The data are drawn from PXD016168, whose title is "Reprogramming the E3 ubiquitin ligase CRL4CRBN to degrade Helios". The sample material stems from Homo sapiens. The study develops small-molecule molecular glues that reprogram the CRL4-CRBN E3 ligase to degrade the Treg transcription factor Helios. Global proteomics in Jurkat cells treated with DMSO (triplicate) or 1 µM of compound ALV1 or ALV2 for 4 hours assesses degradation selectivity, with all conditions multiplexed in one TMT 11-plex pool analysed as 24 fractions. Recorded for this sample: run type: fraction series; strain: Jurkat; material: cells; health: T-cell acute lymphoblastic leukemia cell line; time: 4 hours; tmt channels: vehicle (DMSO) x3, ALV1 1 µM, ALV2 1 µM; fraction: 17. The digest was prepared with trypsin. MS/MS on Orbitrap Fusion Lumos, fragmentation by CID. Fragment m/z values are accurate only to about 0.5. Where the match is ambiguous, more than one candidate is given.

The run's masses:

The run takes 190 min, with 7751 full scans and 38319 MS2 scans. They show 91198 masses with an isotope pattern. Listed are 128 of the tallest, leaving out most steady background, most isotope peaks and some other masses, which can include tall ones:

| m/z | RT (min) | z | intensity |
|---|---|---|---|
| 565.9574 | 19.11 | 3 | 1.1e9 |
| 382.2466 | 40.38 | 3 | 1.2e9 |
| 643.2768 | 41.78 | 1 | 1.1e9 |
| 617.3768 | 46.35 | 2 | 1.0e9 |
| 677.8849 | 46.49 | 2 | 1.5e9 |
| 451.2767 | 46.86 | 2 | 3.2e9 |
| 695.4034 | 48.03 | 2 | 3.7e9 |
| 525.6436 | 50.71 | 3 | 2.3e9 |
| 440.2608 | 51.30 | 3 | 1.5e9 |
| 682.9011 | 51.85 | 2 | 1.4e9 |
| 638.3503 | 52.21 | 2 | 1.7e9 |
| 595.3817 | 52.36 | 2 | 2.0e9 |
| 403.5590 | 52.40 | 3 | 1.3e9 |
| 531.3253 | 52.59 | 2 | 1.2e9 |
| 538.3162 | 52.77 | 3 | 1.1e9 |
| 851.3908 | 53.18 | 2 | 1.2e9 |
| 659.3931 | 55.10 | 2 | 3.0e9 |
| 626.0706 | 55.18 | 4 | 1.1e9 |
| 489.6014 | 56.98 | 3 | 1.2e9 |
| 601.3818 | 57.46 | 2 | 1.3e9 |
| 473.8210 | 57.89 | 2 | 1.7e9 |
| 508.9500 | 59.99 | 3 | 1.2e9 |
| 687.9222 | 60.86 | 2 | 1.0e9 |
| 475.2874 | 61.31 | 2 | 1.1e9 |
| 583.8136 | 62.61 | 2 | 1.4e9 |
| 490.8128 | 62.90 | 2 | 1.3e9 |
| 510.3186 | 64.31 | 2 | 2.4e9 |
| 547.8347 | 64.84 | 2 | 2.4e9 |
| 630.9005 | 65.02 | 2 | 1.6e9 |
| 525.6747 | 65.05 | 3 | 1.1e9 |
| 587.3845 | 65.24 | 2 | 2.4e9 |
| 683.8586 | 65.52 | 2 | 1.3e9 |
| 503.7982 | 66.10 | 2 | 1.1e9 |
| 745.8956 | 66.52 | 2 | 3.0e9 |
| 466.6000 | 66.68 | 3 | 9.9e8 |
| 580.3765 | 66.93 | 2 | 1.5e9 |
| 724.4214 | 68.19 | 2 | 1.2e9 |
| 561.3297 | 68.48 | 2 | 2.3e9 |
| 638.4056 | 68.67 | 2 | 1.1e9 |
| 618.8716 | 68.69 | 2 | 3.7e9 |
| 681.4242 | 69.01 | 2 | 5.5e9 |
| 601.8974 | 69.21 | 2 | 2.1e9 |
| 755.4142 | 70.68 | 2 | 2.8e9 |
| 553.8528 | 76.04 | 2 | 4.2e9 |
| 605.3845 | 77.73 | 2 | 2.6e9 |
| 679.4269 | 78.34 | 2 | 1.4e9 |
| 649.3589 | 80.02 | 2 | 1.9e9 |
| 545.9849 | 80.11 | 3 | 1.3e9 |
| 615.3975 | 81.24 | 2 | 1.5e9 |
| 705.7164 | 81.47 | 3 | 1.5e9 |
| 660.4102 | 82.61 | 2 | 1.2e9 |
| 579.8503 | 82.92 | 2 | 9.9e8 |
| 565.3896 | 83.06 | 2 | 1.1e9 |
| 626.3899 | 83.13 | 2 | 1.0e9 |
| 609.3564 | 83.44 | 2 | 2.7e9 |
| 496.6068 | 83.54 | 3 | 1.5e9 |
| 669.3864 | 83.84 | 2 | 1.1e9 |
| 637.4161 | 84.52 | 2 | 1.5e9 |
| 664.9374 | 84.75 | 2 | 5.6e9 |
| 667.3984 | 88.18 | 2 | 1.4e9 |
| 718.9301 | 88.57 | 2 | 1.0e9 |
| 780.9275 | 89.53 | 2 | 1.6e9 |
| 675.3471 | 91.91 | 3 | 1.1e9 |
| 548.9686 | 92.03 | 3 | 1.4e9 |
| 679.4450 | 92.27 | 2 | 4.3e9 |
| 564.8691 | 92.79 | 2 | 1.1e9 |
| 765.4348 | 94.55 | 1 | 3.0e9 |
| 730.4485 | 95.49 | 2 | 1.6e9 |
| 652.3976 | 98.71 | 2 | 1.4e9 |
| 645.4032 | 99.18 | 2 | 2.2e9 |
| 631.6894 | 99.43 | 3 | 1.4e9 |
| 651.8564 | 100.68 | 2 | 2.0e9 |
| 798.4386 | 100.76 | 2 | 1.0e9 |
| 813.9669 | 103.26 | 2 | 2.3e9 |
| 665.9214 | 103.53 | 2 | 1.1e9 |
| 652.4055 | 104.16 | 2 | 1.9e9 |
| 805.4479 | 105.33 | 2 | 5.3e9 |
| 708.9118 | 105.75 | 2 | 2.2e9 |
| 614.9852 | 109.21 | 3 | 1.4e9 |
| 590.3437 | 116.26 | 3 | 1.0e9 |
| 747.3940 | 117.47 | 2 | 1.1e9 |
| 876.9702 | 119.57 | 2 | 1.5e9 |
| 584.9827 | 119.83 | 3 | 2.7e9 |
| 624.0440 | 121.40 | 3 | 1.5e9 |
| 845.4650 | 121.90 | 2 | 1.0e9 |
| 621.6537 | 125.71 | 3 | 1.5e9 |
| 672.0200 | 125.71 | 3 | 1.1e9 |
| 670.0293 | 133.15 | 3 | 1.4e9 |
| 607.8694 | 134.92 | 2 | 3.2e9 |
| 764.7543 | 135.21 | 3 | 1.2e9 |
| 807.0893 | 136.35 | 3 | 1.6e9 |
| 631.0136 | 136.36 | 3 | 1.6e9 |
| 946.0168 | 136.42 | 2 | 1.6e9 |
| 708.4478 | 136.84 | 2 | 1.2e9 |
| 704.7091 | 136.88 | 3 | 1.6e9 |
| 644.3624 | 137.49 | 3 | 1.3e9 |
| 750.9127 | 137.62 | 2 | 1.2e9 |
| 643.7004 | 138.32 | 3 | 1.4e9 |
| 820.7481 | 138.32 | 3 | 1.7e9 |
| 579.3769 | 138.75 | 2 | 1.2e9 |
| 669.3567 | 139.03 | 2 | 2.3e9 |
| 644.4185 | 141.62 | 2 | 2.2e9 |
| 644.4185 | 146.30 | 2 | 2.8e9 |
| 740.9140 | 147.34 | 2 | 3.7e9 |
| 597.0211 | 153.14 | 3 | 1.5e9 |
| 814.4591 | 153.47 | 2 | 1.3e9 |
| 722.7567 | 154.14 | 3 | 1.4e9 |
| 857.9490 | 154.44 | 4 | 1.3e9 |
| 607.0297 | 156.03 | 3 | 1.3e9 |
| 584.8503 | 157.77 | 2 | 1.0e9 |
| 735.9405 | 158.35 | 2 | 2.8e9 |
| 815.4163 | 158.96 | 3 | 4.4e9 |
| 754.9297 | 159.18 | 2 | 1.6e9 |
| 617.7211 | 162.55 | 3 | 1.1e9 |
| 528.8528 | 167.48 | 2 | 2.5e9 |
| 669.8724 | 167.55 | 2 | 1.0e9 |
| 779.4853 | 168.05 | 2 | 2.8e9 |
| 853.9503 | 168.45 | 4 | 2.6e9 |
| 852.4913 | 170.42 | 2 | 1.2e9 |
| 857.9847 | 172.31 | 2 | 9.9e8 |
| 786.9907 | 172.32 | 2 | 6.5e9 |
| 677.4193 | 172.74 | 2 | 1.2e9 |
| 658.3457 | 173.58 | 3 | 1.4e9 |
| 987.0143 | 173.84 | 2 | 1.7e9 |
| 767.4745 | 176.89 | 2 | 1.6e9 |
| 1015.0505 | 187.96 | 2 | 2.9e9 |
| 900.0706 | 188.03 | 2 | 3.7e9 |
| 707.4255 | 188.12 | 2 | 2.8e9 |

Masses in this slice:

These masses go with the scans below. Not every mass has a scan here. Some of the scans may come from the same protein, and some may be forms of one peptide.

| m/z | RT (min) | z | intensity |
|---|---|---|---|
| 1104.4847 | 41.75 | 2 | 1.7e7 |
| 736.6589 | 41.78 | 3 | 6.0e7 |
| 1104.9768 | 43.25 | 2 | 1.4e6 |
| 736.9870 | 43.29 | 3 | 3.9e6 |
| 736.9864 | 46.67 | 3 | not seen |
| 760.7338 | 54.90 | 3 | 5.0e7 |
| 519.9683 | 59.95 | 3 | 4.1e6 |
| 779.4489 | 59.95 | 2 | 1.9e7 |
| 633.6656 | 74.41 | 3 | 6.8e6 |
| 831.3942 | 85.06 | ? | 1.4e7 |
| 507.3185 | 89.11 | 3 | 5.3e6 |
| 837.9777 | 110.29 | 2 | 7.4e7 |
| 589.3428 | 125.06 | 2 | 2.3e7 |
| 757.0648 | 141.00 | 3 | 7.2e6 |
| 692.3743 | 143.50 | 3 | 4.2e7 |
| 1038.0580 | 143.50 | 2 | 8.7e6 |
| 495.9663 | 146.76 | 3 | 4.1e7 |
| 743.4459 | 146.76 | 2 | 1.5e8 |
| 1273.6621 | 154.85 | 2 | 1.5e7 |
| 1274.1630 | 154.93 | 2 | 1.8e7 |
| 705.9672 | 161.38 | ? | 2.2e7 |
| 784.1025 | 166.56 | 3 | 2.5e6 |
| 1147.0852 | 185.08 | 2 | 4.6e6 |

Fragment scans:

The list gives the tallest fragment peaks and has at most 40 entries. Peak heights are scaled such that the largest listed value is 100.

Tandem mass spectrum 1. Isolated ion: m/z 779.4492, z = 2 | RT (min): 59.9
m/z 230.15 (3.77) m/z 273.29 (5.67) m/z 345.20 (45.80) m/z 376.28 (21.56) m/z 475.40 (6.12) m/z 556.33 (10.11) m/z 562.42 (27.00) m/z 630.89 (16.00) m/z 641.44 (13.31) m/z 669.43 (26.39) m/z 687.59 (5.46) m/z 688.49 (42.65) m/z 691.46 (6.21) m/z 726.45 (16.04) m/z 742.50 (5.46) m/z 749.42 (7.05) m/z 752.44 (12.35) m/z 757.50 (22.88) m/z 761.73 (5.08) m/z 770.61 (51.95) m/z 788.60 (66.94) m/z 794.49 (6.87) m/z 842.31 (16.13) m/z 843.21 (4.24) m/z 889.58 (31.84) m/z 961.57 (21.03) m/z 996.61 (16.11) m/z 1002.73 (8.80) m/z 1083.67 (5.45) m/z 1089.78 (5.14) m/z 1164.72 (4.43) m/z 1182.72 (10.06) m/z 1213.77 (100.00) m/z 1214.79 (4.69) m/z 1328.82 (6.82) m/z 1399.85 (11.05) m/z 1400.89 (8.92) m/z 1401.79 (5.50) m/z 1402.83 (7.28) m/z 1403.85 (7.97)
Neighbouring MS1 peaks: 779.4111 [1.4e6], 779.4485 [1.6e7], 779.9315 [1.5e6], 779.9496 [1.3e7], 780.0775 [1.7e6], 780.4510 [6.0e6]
Call: [TMT6plex]-DPNLTPESVK[TMT6plex] (0.99)
Identified fragments: 345.20: b1 | 376.28: y1 | 475.40: y2 | 556.33: b3 | 562.42: y3 | 641.44: a4 | 669.43: b4 | 691.46: y4 | 742.50: a5 | 752.44: b5-H2O | 770.61: precursor-H2O++ | 788.60: y5 | 889.58: y6 | 996.61: b7 | 1002.73: y7 | 1083.67: b8 | 1164.72: b9-H2O | 1182.72: b9 | 1213.77: y9 | 1214.79: y9 M+1

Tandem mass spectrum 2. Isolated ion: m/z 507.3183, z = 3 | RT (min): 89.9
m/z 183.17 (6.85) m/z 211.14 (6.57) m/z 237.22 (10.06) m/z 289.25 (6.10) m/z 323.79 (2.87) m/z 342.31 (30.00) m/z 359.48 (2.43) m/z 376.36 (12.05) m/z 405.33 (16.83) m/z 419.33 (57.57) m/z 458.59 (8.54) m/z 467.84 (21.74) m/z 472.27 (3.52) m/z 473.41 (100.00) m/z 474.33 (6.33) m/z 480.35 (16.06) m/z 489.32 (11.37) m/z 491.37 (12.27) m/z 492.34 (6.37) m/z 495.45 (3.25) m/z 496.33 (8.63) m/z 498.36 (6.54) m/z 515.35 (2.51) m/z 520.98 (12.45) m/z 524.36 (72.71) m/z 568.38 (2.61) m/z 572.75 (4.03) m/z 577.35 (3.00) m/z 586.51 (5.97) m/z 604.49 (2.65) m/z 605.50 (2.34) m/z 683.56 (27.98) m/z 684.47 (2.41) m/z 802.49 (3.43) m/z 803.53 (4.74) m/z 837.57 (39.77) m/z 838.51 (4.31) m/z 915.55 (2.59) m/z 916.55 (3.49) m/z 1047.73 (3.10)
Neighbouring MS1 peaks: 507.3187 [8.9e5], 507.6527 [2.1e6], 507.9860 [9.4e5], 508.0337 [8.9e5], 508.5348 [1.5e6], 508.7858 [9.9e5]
Call: [TMT6plex]-HLPPYPLPK[TMT6plex] (0.99)
Identified fragments: 237.22: y2++ | 289.25: b3++ | 342.31: y4++ | 376.36: y1 | 419.33: b5++ | 467.84: b6++ | 472.27: y6++ | 473.41: y2 | 474.33: y2 M+1 | 480.35: b2 | 515.35: b7-H2O++ | 520.98: y7++ | 524.36: b7++ | 586.51: y3 | 683.56: y4 | 684.47: y4 M+1 | 837.57: b5 | 838.51: b5 M+1 | 916.55: b6-H2O | 1047.73: b7

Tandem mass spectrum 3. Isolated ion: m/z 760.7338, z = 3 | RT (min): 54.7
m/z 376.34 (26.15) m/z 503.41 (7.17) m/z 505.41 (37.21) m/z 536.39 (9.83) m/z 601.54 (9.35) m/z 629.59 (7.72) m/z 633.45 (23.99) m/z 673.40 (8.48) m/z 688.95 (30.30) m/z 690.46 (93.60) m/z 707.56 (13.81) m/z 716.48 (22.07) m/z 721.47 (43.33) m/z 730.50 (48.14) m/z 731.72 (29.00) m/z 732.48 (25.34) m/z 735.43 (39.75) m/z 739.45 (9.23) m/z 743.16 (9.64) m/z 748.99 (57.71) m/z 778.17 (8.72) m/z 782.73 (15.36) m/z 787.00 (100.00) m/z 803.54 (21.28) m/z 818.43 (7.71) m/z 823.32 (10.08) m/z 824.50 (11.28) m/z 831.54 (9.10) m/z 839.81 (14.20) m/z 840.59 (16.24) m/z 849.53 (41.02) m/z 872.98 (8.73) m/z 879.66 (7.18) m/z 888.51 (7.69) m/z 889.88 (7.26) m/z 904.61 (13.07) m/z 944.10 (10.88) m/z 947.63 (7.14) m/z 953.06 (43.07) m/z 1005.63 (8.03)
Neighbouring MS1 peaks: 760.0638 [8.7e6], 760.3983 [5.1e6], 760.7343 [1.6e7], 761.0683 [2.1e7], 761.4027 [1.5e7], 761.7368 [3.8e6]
Call: [TMT6plex]-DQYVNPNSQTTLGQEK[TMT6plex] (0.99)
Identified fragments: 376.34: y1 | 503.41: y7++ | 505.41: y2 | 629.59: b9-H2O++ | 633.45: y3 | 673.40: y4-NH3 | 688.95: b10++ | 690.46: y4 | 716.48: y11++ | 730.50: b11-H2O++ | 735.43: b4 | 739.45: b11++ | 787.00: b12-H2O++ | 803.54: y5 | 823.32: y13++ | 824.50: b13++ | 831.54: b5-H2O | 849.53: b5 | 879.66: b14-H2O++ | 888.51: b14++ | 904.61: y6 | 944.10: b15-H2O++ | 953.06: b15++ | 1005.63: y7

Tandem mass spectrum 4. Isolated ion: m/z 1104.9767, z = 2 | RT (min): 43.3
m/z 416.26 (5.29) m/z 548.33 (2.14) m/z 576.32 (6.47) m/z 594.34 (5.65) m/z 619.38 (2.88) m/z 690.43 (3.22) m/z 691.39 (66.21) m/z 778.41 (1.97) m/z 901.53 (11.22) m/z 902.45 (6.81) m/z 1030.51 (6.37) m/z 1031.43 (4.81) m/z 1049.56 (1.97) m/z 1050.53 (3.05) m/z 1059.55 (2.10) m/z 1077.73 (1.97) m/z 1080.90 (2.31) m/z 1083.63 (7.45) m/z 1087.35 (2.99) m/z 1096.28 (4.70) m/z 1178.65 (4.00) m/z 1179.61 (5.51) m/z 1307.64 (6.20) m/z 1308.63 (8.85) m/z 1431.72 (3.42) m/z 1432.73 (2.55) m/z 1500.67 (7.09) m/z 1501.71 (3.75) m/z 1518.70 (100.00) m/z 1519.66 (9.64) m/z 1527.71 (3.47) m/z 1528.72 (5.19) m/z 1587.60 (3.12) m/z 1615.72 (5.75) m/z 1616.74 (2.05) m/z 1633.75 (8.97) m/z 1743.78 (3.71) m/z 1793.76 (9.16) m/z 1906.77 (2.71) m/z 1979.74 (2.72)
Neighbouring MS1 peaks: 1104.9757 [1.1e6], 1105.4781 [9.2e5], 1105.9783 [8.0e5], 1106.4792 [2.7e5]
Call: [TMT6plex]-WC[Carbamidomethyl]N[Deamidated]SGSQEEGYSQYQR (0.95)
Identified fragments: 416.26: b1 | 548.33: a2 | 594.34: y4 | 691.39: b3 | 778.41: b4 | 901.53: y7 | 902.45: y7 M+1 | 1030.51: y8 | 1031.43: y8 M+1 | 1050.53: b7 | 1096.28: precursor-H2O++ | 1179.61: b8 | 1308.63: b9 | 1431.72: y12 | 1432.73: y12 M+1 | 1518.70: y13 | 1519.66: y13 M+1 | 1528.72: b11 | 1633.75: y14 | 1743.78: b13 | 1793.76: y15 | 1906.77: b14

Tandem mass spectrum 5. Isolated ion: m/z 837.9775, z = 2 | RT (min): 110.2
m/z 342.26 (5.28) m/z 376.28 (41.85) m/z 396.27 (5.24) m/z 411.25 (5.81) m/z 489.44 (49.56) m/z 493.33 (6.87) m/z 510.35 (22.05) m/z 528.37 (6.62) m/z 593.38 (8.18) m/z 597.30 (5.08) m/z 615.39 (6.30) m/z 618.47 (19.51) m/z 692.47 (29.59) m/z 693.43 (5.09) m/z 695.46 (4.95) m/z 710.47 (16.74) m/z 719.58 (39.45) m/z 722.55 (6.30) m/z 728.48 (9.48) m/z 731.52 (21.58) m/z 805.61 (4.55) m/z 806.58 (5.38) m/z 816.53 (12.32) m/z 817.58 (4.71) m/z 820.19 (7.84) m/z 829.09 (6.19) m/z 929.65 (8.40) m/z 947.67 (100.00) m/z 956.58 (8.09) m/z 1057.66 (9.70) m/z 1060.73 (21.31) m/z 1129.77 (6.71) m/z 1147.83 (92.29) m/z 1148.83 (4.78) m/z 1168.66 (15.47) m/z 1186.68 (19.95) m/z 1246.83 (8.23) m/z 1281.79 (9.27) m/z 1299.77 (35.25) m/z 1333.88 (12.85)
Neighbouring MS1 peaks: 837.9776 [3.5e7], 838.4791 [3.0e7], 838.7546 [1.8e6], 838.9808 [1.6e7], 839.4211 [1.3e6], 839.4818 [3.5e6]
Call: NVQSVSIIDTELK[TMT6plex] (0.99)
Identified fragments: 342.26: b3 | 376.28: y1 | 411.25: b4-H2O | 489.44: y2 | 510.35: b5-H2O | 528.37: b5 | 597.30: b6-H2O | 615.39: b6 | 618.47: y3 | 710.47: b7-H2O | 719.58: y4 | 722.55: y11-H2O++ | 728.48: b7 | 731.52: y11++ | 816.53: y5-H2O | 829.09: precursor-H2O++ | 929.65: y6-H2O | 947.67: y6 | 956.58: b9 | 1057.66: b10 | 1060.73: y7 | 1129.77: y8-H2O | 1147.83: y8 | 1148.83: y8 M+1 | 1168.66: b11-H2O | 1186.68: b11 | 1246.83: y9 | 1281.79: b12-H2O | 1299.77: b12 | 1333.88: y10

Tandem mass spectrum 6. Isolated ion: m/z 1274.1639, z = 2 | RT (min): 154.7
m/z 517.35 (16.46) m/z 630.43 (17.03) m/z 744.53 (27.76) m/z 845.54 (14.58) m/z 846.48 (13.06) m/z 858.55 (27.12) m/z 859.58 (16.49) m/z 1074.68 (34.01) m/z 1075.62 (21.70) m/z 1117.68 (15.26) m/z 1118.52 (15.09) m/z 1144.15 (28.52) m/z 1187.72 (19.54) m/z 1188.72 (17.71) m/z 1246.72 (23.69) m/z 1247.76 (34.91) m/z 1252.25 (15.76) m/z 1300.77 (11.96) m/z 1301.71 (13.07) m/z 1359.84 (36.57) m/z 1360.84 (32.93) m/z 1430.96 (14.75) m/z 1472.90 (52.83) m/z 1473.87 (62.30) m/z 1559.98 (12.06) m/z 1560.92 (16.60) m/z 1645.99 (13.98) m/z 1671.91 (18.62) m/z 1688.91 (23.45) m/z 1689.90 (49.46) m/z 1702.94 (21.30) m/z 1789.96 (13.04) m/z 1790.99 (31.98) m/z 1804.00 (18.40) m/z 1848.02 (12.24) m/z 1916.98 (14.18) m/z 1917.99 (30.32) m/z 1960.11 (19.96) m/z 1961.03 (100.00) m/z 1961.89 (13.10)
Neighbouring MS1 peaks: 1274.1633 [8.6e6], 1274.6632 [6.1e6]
Call: [TMT6plex]-ETGINTGSQELLSETGISLDPR isolated at M+1 (0.98)
Identified fragments: 517.35: b3 | 630.43: b4 | 744.53: b5 | 845.54: b6 | 858.55: y8 | 859.58: y8 M+1 | 1074.68: y10 | 1075.62: y10 M+1 | 1117.68: b9 | 1187.72: y11 | 1188.72: y11 M+1 | 1246.72: b10 | 1300.77: y12 | 1359.84: b11 | 1360.84: b11 M+1 | 1472.90: b12 | 1559.98: b13 | 1671.91: b14-NH3 | 1688.91: b14 | 1789.96: b15 | 1916.98: y18 | 1960.11: b17

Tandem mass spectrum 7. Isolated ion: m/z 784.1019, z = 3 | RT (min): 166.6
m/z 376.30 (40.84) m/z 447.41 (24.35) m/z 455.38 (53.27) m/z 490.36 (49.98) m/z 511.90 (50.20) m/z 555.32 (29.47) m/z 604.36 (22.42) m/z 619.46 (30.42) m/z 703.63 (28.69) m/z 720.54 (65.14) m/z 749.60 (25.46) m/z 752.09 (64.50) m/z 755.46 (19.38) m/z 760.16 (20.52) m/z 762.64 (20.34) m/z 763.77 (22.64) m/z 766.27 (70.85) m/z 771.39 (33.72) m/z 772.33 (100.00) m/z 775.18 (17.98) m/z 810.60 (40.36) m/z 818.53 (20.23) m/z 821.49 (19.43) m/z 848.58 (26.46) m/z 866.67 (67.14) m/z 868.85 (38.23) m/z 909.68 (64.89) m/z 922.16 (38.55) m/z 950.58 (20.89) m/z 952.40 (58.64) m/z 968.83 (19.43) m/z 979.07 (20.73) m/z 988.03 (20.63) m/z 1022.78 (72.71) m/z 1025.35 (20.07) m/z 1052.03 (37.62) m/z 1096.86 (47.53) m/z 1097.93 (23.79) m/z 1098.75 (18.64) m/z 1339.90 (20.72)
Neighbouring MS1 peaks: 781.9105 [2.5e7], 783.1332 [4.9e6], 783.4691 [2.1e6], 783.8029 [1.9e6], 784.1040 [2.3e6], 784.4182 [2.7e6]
Call: [TMT6plex]-VLPASLVISDDYQTENK[TMT6plex] (0.99)
Identified fragments: 376.30: y1 | 490.36: y2 | 511.90: b8++ | 619.46: y3 | 720.54: y4 | 752.09: b12++ | 810.60: b6 | 818.53: y12-H2O++ | 848.58: y5 | 866.67: b14++ | 909.68: b7 | 922.16: b15-H2O++ | 979.07: b16-H2O++ | 988.03: b16++ | 1022.78: b8 | 1339.90: b11

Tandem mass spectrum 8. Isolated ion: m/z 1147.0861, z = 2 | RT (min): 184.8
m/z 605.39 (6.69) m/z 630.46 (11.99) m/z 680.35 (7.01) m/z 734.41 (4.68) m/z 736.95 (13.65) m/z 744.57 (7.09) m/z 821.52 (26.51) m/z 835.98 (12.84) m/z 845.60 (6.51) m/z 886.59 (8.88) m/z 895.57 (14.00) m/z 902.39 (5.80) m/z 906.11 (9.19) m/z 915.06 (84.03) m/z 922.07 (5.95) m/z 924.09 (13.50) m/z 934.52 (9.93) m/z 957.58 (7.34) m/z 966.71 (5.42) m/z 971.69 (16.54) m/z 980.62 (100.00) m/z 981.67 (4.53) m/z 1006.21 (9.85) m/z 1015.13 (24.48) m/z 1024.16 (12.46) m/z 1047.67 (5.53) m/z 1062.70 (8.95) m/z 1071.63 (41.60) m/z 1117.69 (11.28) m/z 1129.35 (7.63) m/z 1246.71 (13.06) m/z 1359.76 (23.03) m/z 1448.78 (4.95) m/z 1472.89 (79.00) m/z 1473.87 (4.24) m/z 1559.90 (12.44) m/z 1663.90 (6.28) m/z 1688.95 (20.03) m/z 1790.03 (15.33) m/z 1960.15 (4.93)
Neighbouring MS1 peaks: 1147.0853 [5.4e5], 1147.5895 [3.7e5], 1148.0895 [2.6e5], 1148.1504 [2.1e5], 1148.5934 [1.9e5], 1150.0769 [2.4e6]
Call: [TMT6plex]-ETGINTGSQELLSETGISLD (0.99)
Identified fragments: 605.39: y6 | 630.46: b4 | 734.41: y7 | 744.57: b5 | 821.52: y8 | 845.60: b6 | 934.52: y9 | 971.69: b8-H2O | 1047.67: y10 | 1117.69: b9 | 1246.71: b10 | 1359.76: b11 | 1448.78: y14 | 1472.89: b12 | 1473.87: b12 M+1 | 1559.90: b13 | 1663.90: y16 | 1688.95: b14 | 1790.03: b15 | 1960.15: b17

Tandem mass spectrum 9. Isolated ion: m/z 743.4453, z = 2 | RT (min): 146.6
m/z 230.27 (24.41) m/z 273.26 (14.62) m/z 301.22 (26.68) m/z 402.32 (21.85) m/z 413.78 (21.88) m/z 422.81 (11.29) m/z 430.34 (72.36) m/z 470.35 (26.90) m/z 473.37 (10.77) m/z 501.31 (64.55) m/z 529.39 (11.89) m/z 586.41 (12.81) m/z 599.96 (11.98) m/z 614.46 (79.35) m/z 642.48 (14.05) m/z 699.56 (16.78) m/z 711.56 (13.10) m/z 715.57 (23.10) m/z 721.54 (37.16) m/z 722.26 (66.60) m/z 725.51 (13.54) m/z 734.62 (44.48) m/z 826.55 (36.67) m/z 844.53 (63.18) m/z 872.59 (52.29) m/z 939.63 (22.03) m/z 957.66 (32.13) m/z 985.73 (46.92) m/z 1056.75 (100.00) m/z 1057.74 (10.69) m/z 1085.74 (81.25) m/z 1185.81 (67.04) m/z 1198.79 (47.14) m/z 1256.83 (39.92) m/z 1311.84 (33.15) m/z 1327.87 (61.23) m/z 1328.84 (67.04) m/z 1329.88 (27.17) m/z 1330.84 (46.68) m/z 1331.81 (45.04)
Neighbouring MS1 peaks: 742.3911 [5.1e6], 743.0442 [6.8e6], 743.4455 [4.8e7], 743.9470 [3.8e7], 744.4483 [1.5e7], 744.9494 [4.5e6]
Call: [TMT6plex]-AEALETLQIIR (0.99)
Identified fragments: 273.26: a1 | 301.22: b1 | 402.32: a2 | 430.34: b2 | 473.37: a3 | 501.31: b3 | 529.39: y4 | 586.41: a4 | 614.46: b4 | 642.48: y5 | 715.57: a5 | 725.51: b5-H2O or y6-H2O | 734.62: precursor-H2O++ | 826.55: b6-H2O | 844.53: b6 | 872.59: y7 | 939.63: b7-H2O | 957.66: b7 | 985.73: y8 | 1056.75: y9 | 1057.74: y9 M+1 | 1085.74: b8 | 1185.81: y10 | 1198.79: b9 | 1311.84: b10

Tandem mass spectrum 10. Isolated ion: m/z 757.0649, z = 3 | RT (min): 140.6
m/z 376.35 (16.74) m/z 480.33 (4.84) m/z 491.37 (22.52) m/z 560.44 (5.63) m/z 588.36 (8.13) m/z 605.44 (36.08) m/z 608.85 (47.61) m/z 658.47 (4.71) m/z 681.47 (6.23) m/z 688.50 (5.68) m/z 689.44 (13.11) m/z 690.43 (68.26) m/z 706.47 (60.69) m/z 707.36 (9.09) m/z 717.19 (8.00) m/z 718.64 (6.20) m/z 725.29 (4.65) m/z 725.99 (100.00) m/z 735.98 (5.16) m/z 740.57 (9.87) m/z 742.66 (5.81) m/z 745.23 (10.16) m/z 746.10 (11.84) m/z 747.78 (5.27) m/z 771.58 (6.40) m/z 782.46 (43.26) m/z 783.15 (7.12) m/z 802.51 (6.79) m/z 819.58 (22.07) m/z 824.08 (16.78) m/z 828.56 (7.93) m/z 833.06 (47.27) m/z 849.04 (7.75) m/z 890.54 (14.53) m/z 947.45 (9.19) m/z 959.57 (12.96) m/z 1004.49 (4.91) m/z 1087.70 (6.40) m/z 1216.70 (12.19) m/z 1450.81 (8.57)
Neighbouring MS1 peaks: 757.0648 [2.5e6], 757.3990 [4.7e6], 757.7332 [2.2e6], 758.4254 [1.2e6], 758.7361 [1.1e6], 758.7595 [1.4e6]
Call: [TMT6plex]-VAEELGMQEYAITNDK[TMT6plex] (0.99)
Identified fragments: 376.35: y1 | 480.33: b7++ | 491.37: y2 | 588.36: y3-NH3 | 605.44: y3 | 608.85: b9++ | 658.47: b4 | 681.47: b10-H2O++ | 688.50: y4-H2O | 689.44: y4-NH3 | 690.43: b10++ | 706.47: y4 | 707.36: y4 M+1 | 725.99: b11++ | 771.58: b5 | 782.46: b12++ | 802.51: y5-NH3 | 819.58: y5 | 824.08: b13-H2O++ | 828.56: b6 | 833.06: b13++ | 890.54: y6 | 947.45: b15++ | 959.57: b7 | 1087.70: b8 | 1216.70: b9 | 1450.81: b11

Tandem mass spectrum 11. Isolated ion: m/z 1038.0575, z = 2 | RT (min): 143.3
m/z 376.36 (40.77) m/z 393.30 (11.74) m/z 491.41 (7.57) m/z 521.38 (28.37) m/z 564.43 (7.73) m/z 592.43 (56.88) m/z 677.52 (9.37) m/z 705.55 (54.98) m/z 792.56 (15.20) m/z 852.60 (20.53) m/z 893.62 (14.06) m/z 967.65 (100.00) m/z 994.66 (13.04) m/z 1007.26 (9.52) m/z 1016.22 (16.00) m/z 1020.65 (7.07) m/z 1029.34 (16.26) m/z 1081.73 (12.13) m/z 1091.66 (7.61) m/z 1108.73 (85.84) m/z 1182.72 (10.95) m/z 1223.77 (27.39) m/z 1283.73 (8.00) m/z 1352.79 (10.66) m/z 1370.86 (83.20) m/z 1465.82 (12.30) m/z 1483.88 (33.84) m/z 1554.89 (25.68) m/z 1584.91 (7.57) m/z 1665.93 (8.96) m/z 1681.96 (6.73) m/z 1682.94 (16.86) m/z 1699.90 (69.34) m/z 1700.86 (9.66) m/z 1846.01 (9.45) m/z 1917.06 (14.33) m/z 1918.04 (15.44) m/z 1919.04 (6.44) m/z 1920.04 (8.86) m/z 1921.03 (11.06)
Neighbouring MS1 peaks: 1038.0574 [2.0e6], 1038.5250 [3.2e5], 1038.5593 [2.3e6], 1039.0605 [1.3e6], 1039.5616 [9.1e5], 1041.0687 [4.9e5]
Call: [TMT6plex]-YQAIFDNTTSLTDK[TMT6plex] (0.99)
Identified fragments: 376.36: y1 | 393.30: b1 | 491.41: y2 | 521.38: b2 | 564.43: a3 | 592.43: y3 or b3 | 677.52: a4 | 705.55: y4 or b4 | 792.56: y5 | 852.60: b5 | 893.62: y6 | 967.65: b6 | 994.66: y7 | 1029.34: precursor-H2O++ | 1081.73: b7 | 1091.66: y8-NH3 | 1108.73: y8 | 1182.72: b8 | 1223.77: y9 | 1283.73: b9 | 1352.79: b10-H2O or y10-H2O | 1370.86: y10 | 1465.82: b11-H2O | 1483.88: y11 | 1554.89: y12 | 1584.91: b12 | 1665.93: y13-NH3 | 1681.96: b13-H2O | 1682.94: y13 | 1699.90: b13 | 1700.86: b13 M+1

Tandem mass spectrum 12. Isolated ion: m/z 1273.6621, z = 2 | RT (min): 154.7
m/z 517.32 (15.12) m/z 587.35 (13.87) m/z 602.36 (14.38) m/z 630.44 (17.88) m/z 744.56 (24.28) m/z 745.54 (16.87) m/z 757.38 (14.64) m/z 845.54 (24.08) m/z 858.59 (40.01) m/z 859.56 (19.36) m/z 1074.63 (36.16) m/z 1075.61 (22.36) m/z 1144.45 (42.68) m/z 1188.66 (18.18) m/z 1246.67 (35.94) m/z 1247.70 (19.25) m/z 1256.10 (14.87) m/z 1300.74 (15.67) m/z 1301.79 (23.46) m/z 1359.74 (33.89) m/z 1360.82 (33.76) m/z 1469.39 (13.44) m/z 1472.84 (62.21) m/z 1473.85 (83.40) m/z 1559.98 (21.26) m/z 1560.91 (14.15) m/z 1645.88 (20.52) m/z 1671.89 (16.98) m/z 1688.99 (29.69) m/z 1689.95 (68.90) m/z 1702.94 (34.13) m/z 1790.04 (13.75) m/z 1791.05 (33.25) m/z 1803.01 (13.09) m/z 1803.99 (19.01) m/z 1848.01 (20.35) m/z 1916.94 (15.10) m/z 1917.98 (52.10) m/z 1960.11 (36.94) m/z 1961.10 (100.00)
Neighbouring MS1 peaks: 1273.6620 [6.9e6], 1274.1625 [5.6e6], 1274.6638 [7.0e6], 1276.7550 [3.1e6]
Relative to scan 8, this peptide measures about 253.15 Da heavier. Recurring here: that scan's b6, b10, b11, b12, b13, b14, b15 and b17. Shifted by that mass: scan 8's y6 to 858.59 (y8 here), y8 to 1074.63 (y10 here), y10 to 1300.74 (y12 here), y16 to 1916.94 (y18 here).
Call: [TMT6plex]-ETGINTGSQELLSETGISLDPR (0.99)
Identified fragments: 517.32: b3 | 587.35: y5 | 602.36: a4 | 630.44: b4 | 744.56: b5 | 757.38: y7 | 845.54: b6 | 858.59: y8 | 859.56: y8 M+1 | 1074.63: y10 | 1075.61: y10 M+1 | 1246.67: b10 | 1247.70: b10 M+1 | 1300.74: y12 | 1359.74: b11 | 1360.82: b11 M+1 | 1472.84: b12 | 1559.98: b13 | 1560.91: b13 M+1 | 1671.89: b14-NH3 | 1688.99: b14 | 1790.04: b15 | 1803.01: y17 | 1916.94: y18 | 1960.11: b17

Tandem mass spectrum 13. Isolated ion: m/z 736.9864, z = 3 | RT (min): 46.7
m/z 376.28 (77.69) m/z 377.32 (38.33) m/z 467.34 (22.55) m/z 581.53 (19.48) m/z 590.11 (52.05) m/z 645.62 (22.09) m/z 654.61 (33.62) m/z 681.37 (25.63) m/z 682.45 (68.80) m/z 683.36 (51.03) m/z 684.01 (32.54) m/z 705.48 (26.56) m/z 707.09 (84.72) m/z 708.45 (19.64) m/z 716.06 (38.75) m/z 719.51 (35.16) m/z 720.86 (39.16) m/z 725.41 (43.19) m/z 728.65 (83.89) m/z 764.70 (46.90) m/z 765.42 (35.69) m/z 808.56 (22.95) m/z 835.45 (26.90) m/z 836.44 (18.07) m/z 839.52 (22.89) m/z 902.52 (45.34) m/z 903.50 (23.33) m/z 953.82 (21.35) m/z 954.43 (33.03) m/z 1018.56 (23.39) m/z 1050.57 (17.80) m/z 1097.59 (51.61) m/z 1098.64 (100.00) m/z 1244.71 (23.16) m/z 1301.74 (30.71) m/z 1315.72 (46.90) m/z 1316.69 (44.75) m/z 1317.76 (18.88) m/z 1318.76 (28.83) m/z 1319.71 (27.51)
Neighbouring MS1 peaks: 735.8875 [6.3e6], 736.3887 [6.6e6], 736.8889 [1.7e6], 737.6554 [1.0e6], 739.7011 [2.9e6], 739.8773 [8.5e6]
Call: [TMT6plex]-WC[Carbamidomethyl]N[Deamidated]SGSQEEGYSQYQR (0.55); [TMT6plex]-WC[Carbamidomethyl]NSGSQ[Deamidated]EEGYSQYQR (0.20)
Identified fragments (best match): 581.53: b8-H2O++ | 590.11: b8++ | 645.62: b9-H2O++ | 654.61: b9++ | 681.37: y5 | 764.70: b11++ | 808.56: b12++ or y14-H2O++ | 835.45: b5 | 836.44: b5 M+1 | 953.82: b14++ | 1050.57: b7

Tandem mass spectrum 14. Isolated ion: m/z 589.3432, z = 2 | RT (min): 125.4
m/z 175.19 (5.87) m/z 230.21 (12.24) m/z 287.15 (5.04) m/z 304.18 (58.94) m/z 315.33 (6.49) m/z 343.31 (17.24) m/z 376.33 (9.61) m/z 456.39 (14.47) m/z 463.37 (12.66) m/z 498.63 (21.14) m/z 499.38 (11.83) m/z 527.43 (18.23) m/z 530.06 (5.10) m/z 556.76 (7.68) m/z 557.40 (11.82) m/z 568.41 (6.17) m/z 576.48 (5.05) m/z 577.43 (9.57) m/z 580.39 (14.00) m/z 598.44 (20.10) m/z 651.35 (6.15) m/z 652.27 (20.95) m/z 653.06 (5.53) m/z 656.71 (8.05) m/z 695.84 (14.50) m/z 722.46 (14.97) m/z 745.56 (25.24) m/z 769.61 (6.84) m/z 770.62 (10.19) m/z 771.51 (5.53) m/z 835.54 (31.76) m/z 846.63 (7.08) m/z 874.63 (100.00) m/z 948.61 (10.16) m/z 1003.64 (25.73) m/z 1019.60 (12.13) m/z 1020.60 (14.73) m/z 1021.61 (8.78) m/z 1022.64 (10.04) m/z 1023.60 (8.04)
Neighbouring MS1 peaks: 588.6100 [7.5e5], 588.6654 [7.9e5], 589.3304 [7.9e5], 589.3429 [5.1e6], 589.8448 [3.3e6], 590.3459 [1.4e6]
Call: [TMT6plex]-LLAAFEER (0.99)
Identified fragments: 175.19: y1 | 287.15: y2-NH3 | 304.18: y2 | 315.33: a1 | 343.31: b1 | 456.39: b2 | 527.43: b3 | 598.44: b4 | 651.35: y5 | 722.46: y6 | 745.56: b5 | 835.54: y7 | 846.63: a6 | 874.63: b6 | 1003.64: b7

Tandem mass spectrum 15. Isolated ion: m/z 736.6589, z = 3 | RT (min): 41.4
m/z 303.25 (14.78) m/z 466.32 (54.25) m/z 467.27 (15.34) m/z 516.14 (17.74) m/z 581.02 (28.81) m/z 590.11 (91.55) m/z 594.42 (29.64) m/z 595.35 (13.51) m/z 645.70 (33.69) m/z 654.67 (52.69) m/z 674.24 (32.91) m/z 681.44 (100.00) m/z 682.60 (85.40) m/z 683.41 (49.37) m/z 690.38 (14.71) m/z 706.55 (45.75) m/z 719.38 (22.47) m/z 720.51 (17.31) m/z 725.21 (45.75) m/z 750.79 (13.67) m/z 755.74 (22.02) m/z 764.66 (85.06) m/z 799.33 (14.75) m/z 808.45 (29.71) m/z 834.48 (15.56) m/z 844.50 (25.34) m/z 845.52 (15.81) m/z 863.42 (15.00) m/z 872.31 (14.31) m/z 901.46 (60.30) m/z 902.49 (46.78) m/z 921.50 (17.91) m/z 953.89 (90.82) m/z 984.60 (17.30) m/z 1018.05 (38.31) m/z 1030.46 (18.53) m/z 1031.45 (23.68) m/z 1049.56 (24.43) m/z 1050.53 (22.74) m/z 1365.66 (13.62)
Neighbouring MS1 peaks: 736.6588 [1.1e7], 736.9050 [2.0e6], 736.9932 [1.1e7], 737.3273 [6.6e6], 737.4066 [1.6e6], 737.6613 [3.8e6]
Compared with scan 4, the neutral mass is about 0.98 Da lighter. The peaks in common include scan 4's y4, y7 and y8.
Call: [TMT6plex]-WC[Carbamidomethyl]NSGSQEEGYSQYQR (0.99)
Identified fragments: 303.25: y2 | 466.32: y3 | 467.27: y3 M+1 | 516.14: y8++ | 590.11: b8++ | 594.42: y4 | 595.35: y4 M+1 | 654.67: b9++ | 681.44: y5 | 690.38: b3 | 764.66: b11++ | 834.48: b5 | 844.50: y6 | 845.52: y6 M+1 | 872.31: b13++ | 901.46: y7 | 921.50: b6 | 953.89: b14++ | 1030.46: y8 | 1031.45: b7-H2O | 1049.56: b7

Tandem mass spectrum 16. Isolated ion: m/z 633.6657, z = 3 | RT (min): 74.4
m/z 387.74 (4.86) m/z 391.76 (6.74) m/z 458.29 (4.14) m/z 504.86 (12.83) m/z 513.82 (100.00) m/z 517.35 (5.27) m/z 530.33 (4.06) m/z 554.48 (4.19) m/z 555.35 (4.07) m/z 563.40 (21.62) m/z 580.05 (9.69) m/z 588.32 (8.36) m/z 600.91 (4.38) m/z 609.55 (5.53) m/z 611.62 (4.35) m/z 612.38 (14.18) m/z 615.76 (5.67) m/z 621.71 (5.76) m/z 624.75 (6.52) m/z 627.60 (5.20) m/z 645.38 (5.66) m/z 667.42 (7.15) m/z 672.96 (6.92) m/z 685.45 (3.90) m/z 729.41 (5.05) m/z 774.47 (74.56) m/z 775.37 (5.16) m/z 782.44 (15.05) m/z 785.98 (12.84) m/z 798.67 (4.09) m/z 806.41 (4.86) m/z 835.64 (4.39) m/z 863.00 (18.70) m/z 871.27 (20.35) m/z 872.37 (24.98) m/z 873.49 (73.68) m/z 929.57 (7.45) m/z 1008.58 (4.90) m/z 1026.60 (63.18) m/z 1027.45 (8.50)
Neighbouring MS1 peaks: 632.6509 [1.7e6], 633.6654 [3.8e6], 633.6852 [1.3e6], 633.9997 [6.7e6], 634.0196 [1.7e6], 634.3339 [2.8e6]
Call: [TMT6plex]-ASEAGEVPFN[Deamidated]HEILR (0.98)
Identified fragments: 391.76: y6++ | 504.86: y13+++ or y8-H2O++ | 513.82: y8++ | 517.35: b3 | 530.33: y4 | 563.40: y9++ | 588.32: b4 | 645.38: b5 | 667.42: y5 | 685.45: b11++ | 774.47: b6 | 775.37: b6 M+1 | 782.44: y6 | 806.41: b13++ | 863.00: b14++ | 873.49: b7 | 929.57: y7 | 1008.58: y8-H2O | 1026.60: y8 | 1027.45: y8 M+1

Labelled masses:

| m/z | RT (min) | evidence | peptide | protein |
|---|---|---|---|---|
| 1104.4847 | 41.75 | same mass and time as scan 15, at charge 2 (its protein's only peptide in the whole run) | [TMT6plex]-WC[Carbamidomethyl]NSGSQEEGYSQYQR | THOC7 (rests on one peptide) |
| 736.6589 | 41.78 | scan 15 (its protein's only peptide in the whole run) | [TMT6plex]-WC[Carbamidomethyl]NSGSQEEGYSQYQR | THOC7 (rests on one peptide) |
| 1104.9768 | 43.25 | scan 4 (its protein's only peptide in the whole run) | [TMT6plex]-WC[Carbamidomethyl]N[Deamidated]SGSQEEGYSQYQR | THOC7 (rests on one peptide) |
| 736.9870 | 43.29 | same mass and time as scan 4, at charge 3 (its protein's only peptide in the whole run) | [TMT6plex]-WC[Carbamidomethyl]N[Deamidated]SGSQEEGYSQYQR | THOC7 (rests on one peptide) |
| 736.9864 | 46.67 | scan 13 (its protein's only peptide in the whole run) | [TMT6plex]-WC[Carbamidomethyl]N[Deamidated]SGSQEEGYSQYQR (uncertain) | THOC7, if the peptide is right (rests on one peptide) |
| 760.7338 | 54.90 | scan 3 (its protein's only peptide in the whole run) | [TMT6plex]-DQYVNPNSQTTLGQEK[TMT6plex] | ARFGEF1 (rests on one peptide) |
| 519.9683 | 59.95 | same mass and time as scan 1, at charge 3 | [TMT6plex]-DPNLTPESVK[TMT6plex] | TTI2 |
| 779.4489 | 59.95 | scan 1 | [TMT6plex]-DPNLTPESVK[TMT6plex] | TTI2 |
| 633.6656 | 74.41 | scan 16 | [TMT6plex]-ASEAGEVPFN[Deamidated]HEILR | COPS6 |
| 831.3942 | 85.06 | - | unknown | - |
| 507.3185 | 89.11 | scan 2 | [TMT6plex]-HLPPYPLPK[TMT6plex] | DROSHA |
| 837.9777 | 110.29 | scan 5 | NVQSVSIIDTELK[TMT6plex] | TRIP13 |
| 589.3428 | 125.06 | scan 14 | [TMT6plex]-LLAAFEER | CBX8 |
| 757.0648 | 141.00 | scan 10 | [TMT6plex]-VAEELGMQEYAITNDK[TMT6plex] | DROSHA |
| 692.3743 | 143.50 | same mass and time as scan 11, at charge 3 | [TMT6plex]-YQAIFDNTTSLTDK[TMT6plex] | RIPK1 |
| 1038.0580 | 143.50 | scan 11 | [TMT6plex]-YQAIFDNTTSLTDK[TMT6plex] | RIPK1 |
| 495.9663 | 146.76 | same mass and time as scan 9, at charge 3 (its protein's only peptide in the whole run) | [TMT6plex]-AEALETLQIIR | RAD51C (rests on one peptide) |
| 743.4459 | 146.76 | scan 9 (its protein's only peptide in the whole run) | [TMT6plex]-AEALETLQIIR | RAD51C (rests on one peptide) |
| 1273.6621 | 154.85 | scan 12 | [TMT6plex]-ETGINTGSQELLSETGISLDPR | CHUK |
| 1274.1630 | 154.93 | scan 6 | [TMT6plex]-ETGINTGSQELLSETGISLDPR isolated at M+1 | CHUK |
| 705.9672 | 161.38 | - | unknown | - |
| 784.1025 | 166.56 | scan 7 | [TMT6plex]-VLPASLVISDDYQTENK[TMT6plex] | TTI2 |
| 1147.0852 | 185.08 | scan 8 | [TMT6plex]-ETGINTGSQELLSETGISLD | CHUK |

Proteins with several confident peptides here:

- Scans 1 and 7: 2 peptides of TELO2-interacting protein 2 (TTI2, Q6NXR4). These scans cover residues 248-264 and 442-451 of its 508 residues.
- Scans 2 and 10: 2 peptides of Ribonuclease 3 (DROSHA, Q9NRR4). These scans cover residues 206-214 and 1190-1205 of its 1374 residues.
- Scans 6, 8 and 12: 2 peptides of Inhibitor of nuclear factor kappa-B kinase subunit alpha (CHUK, O15111). These scans cover residues 344-365 of its 745 residues.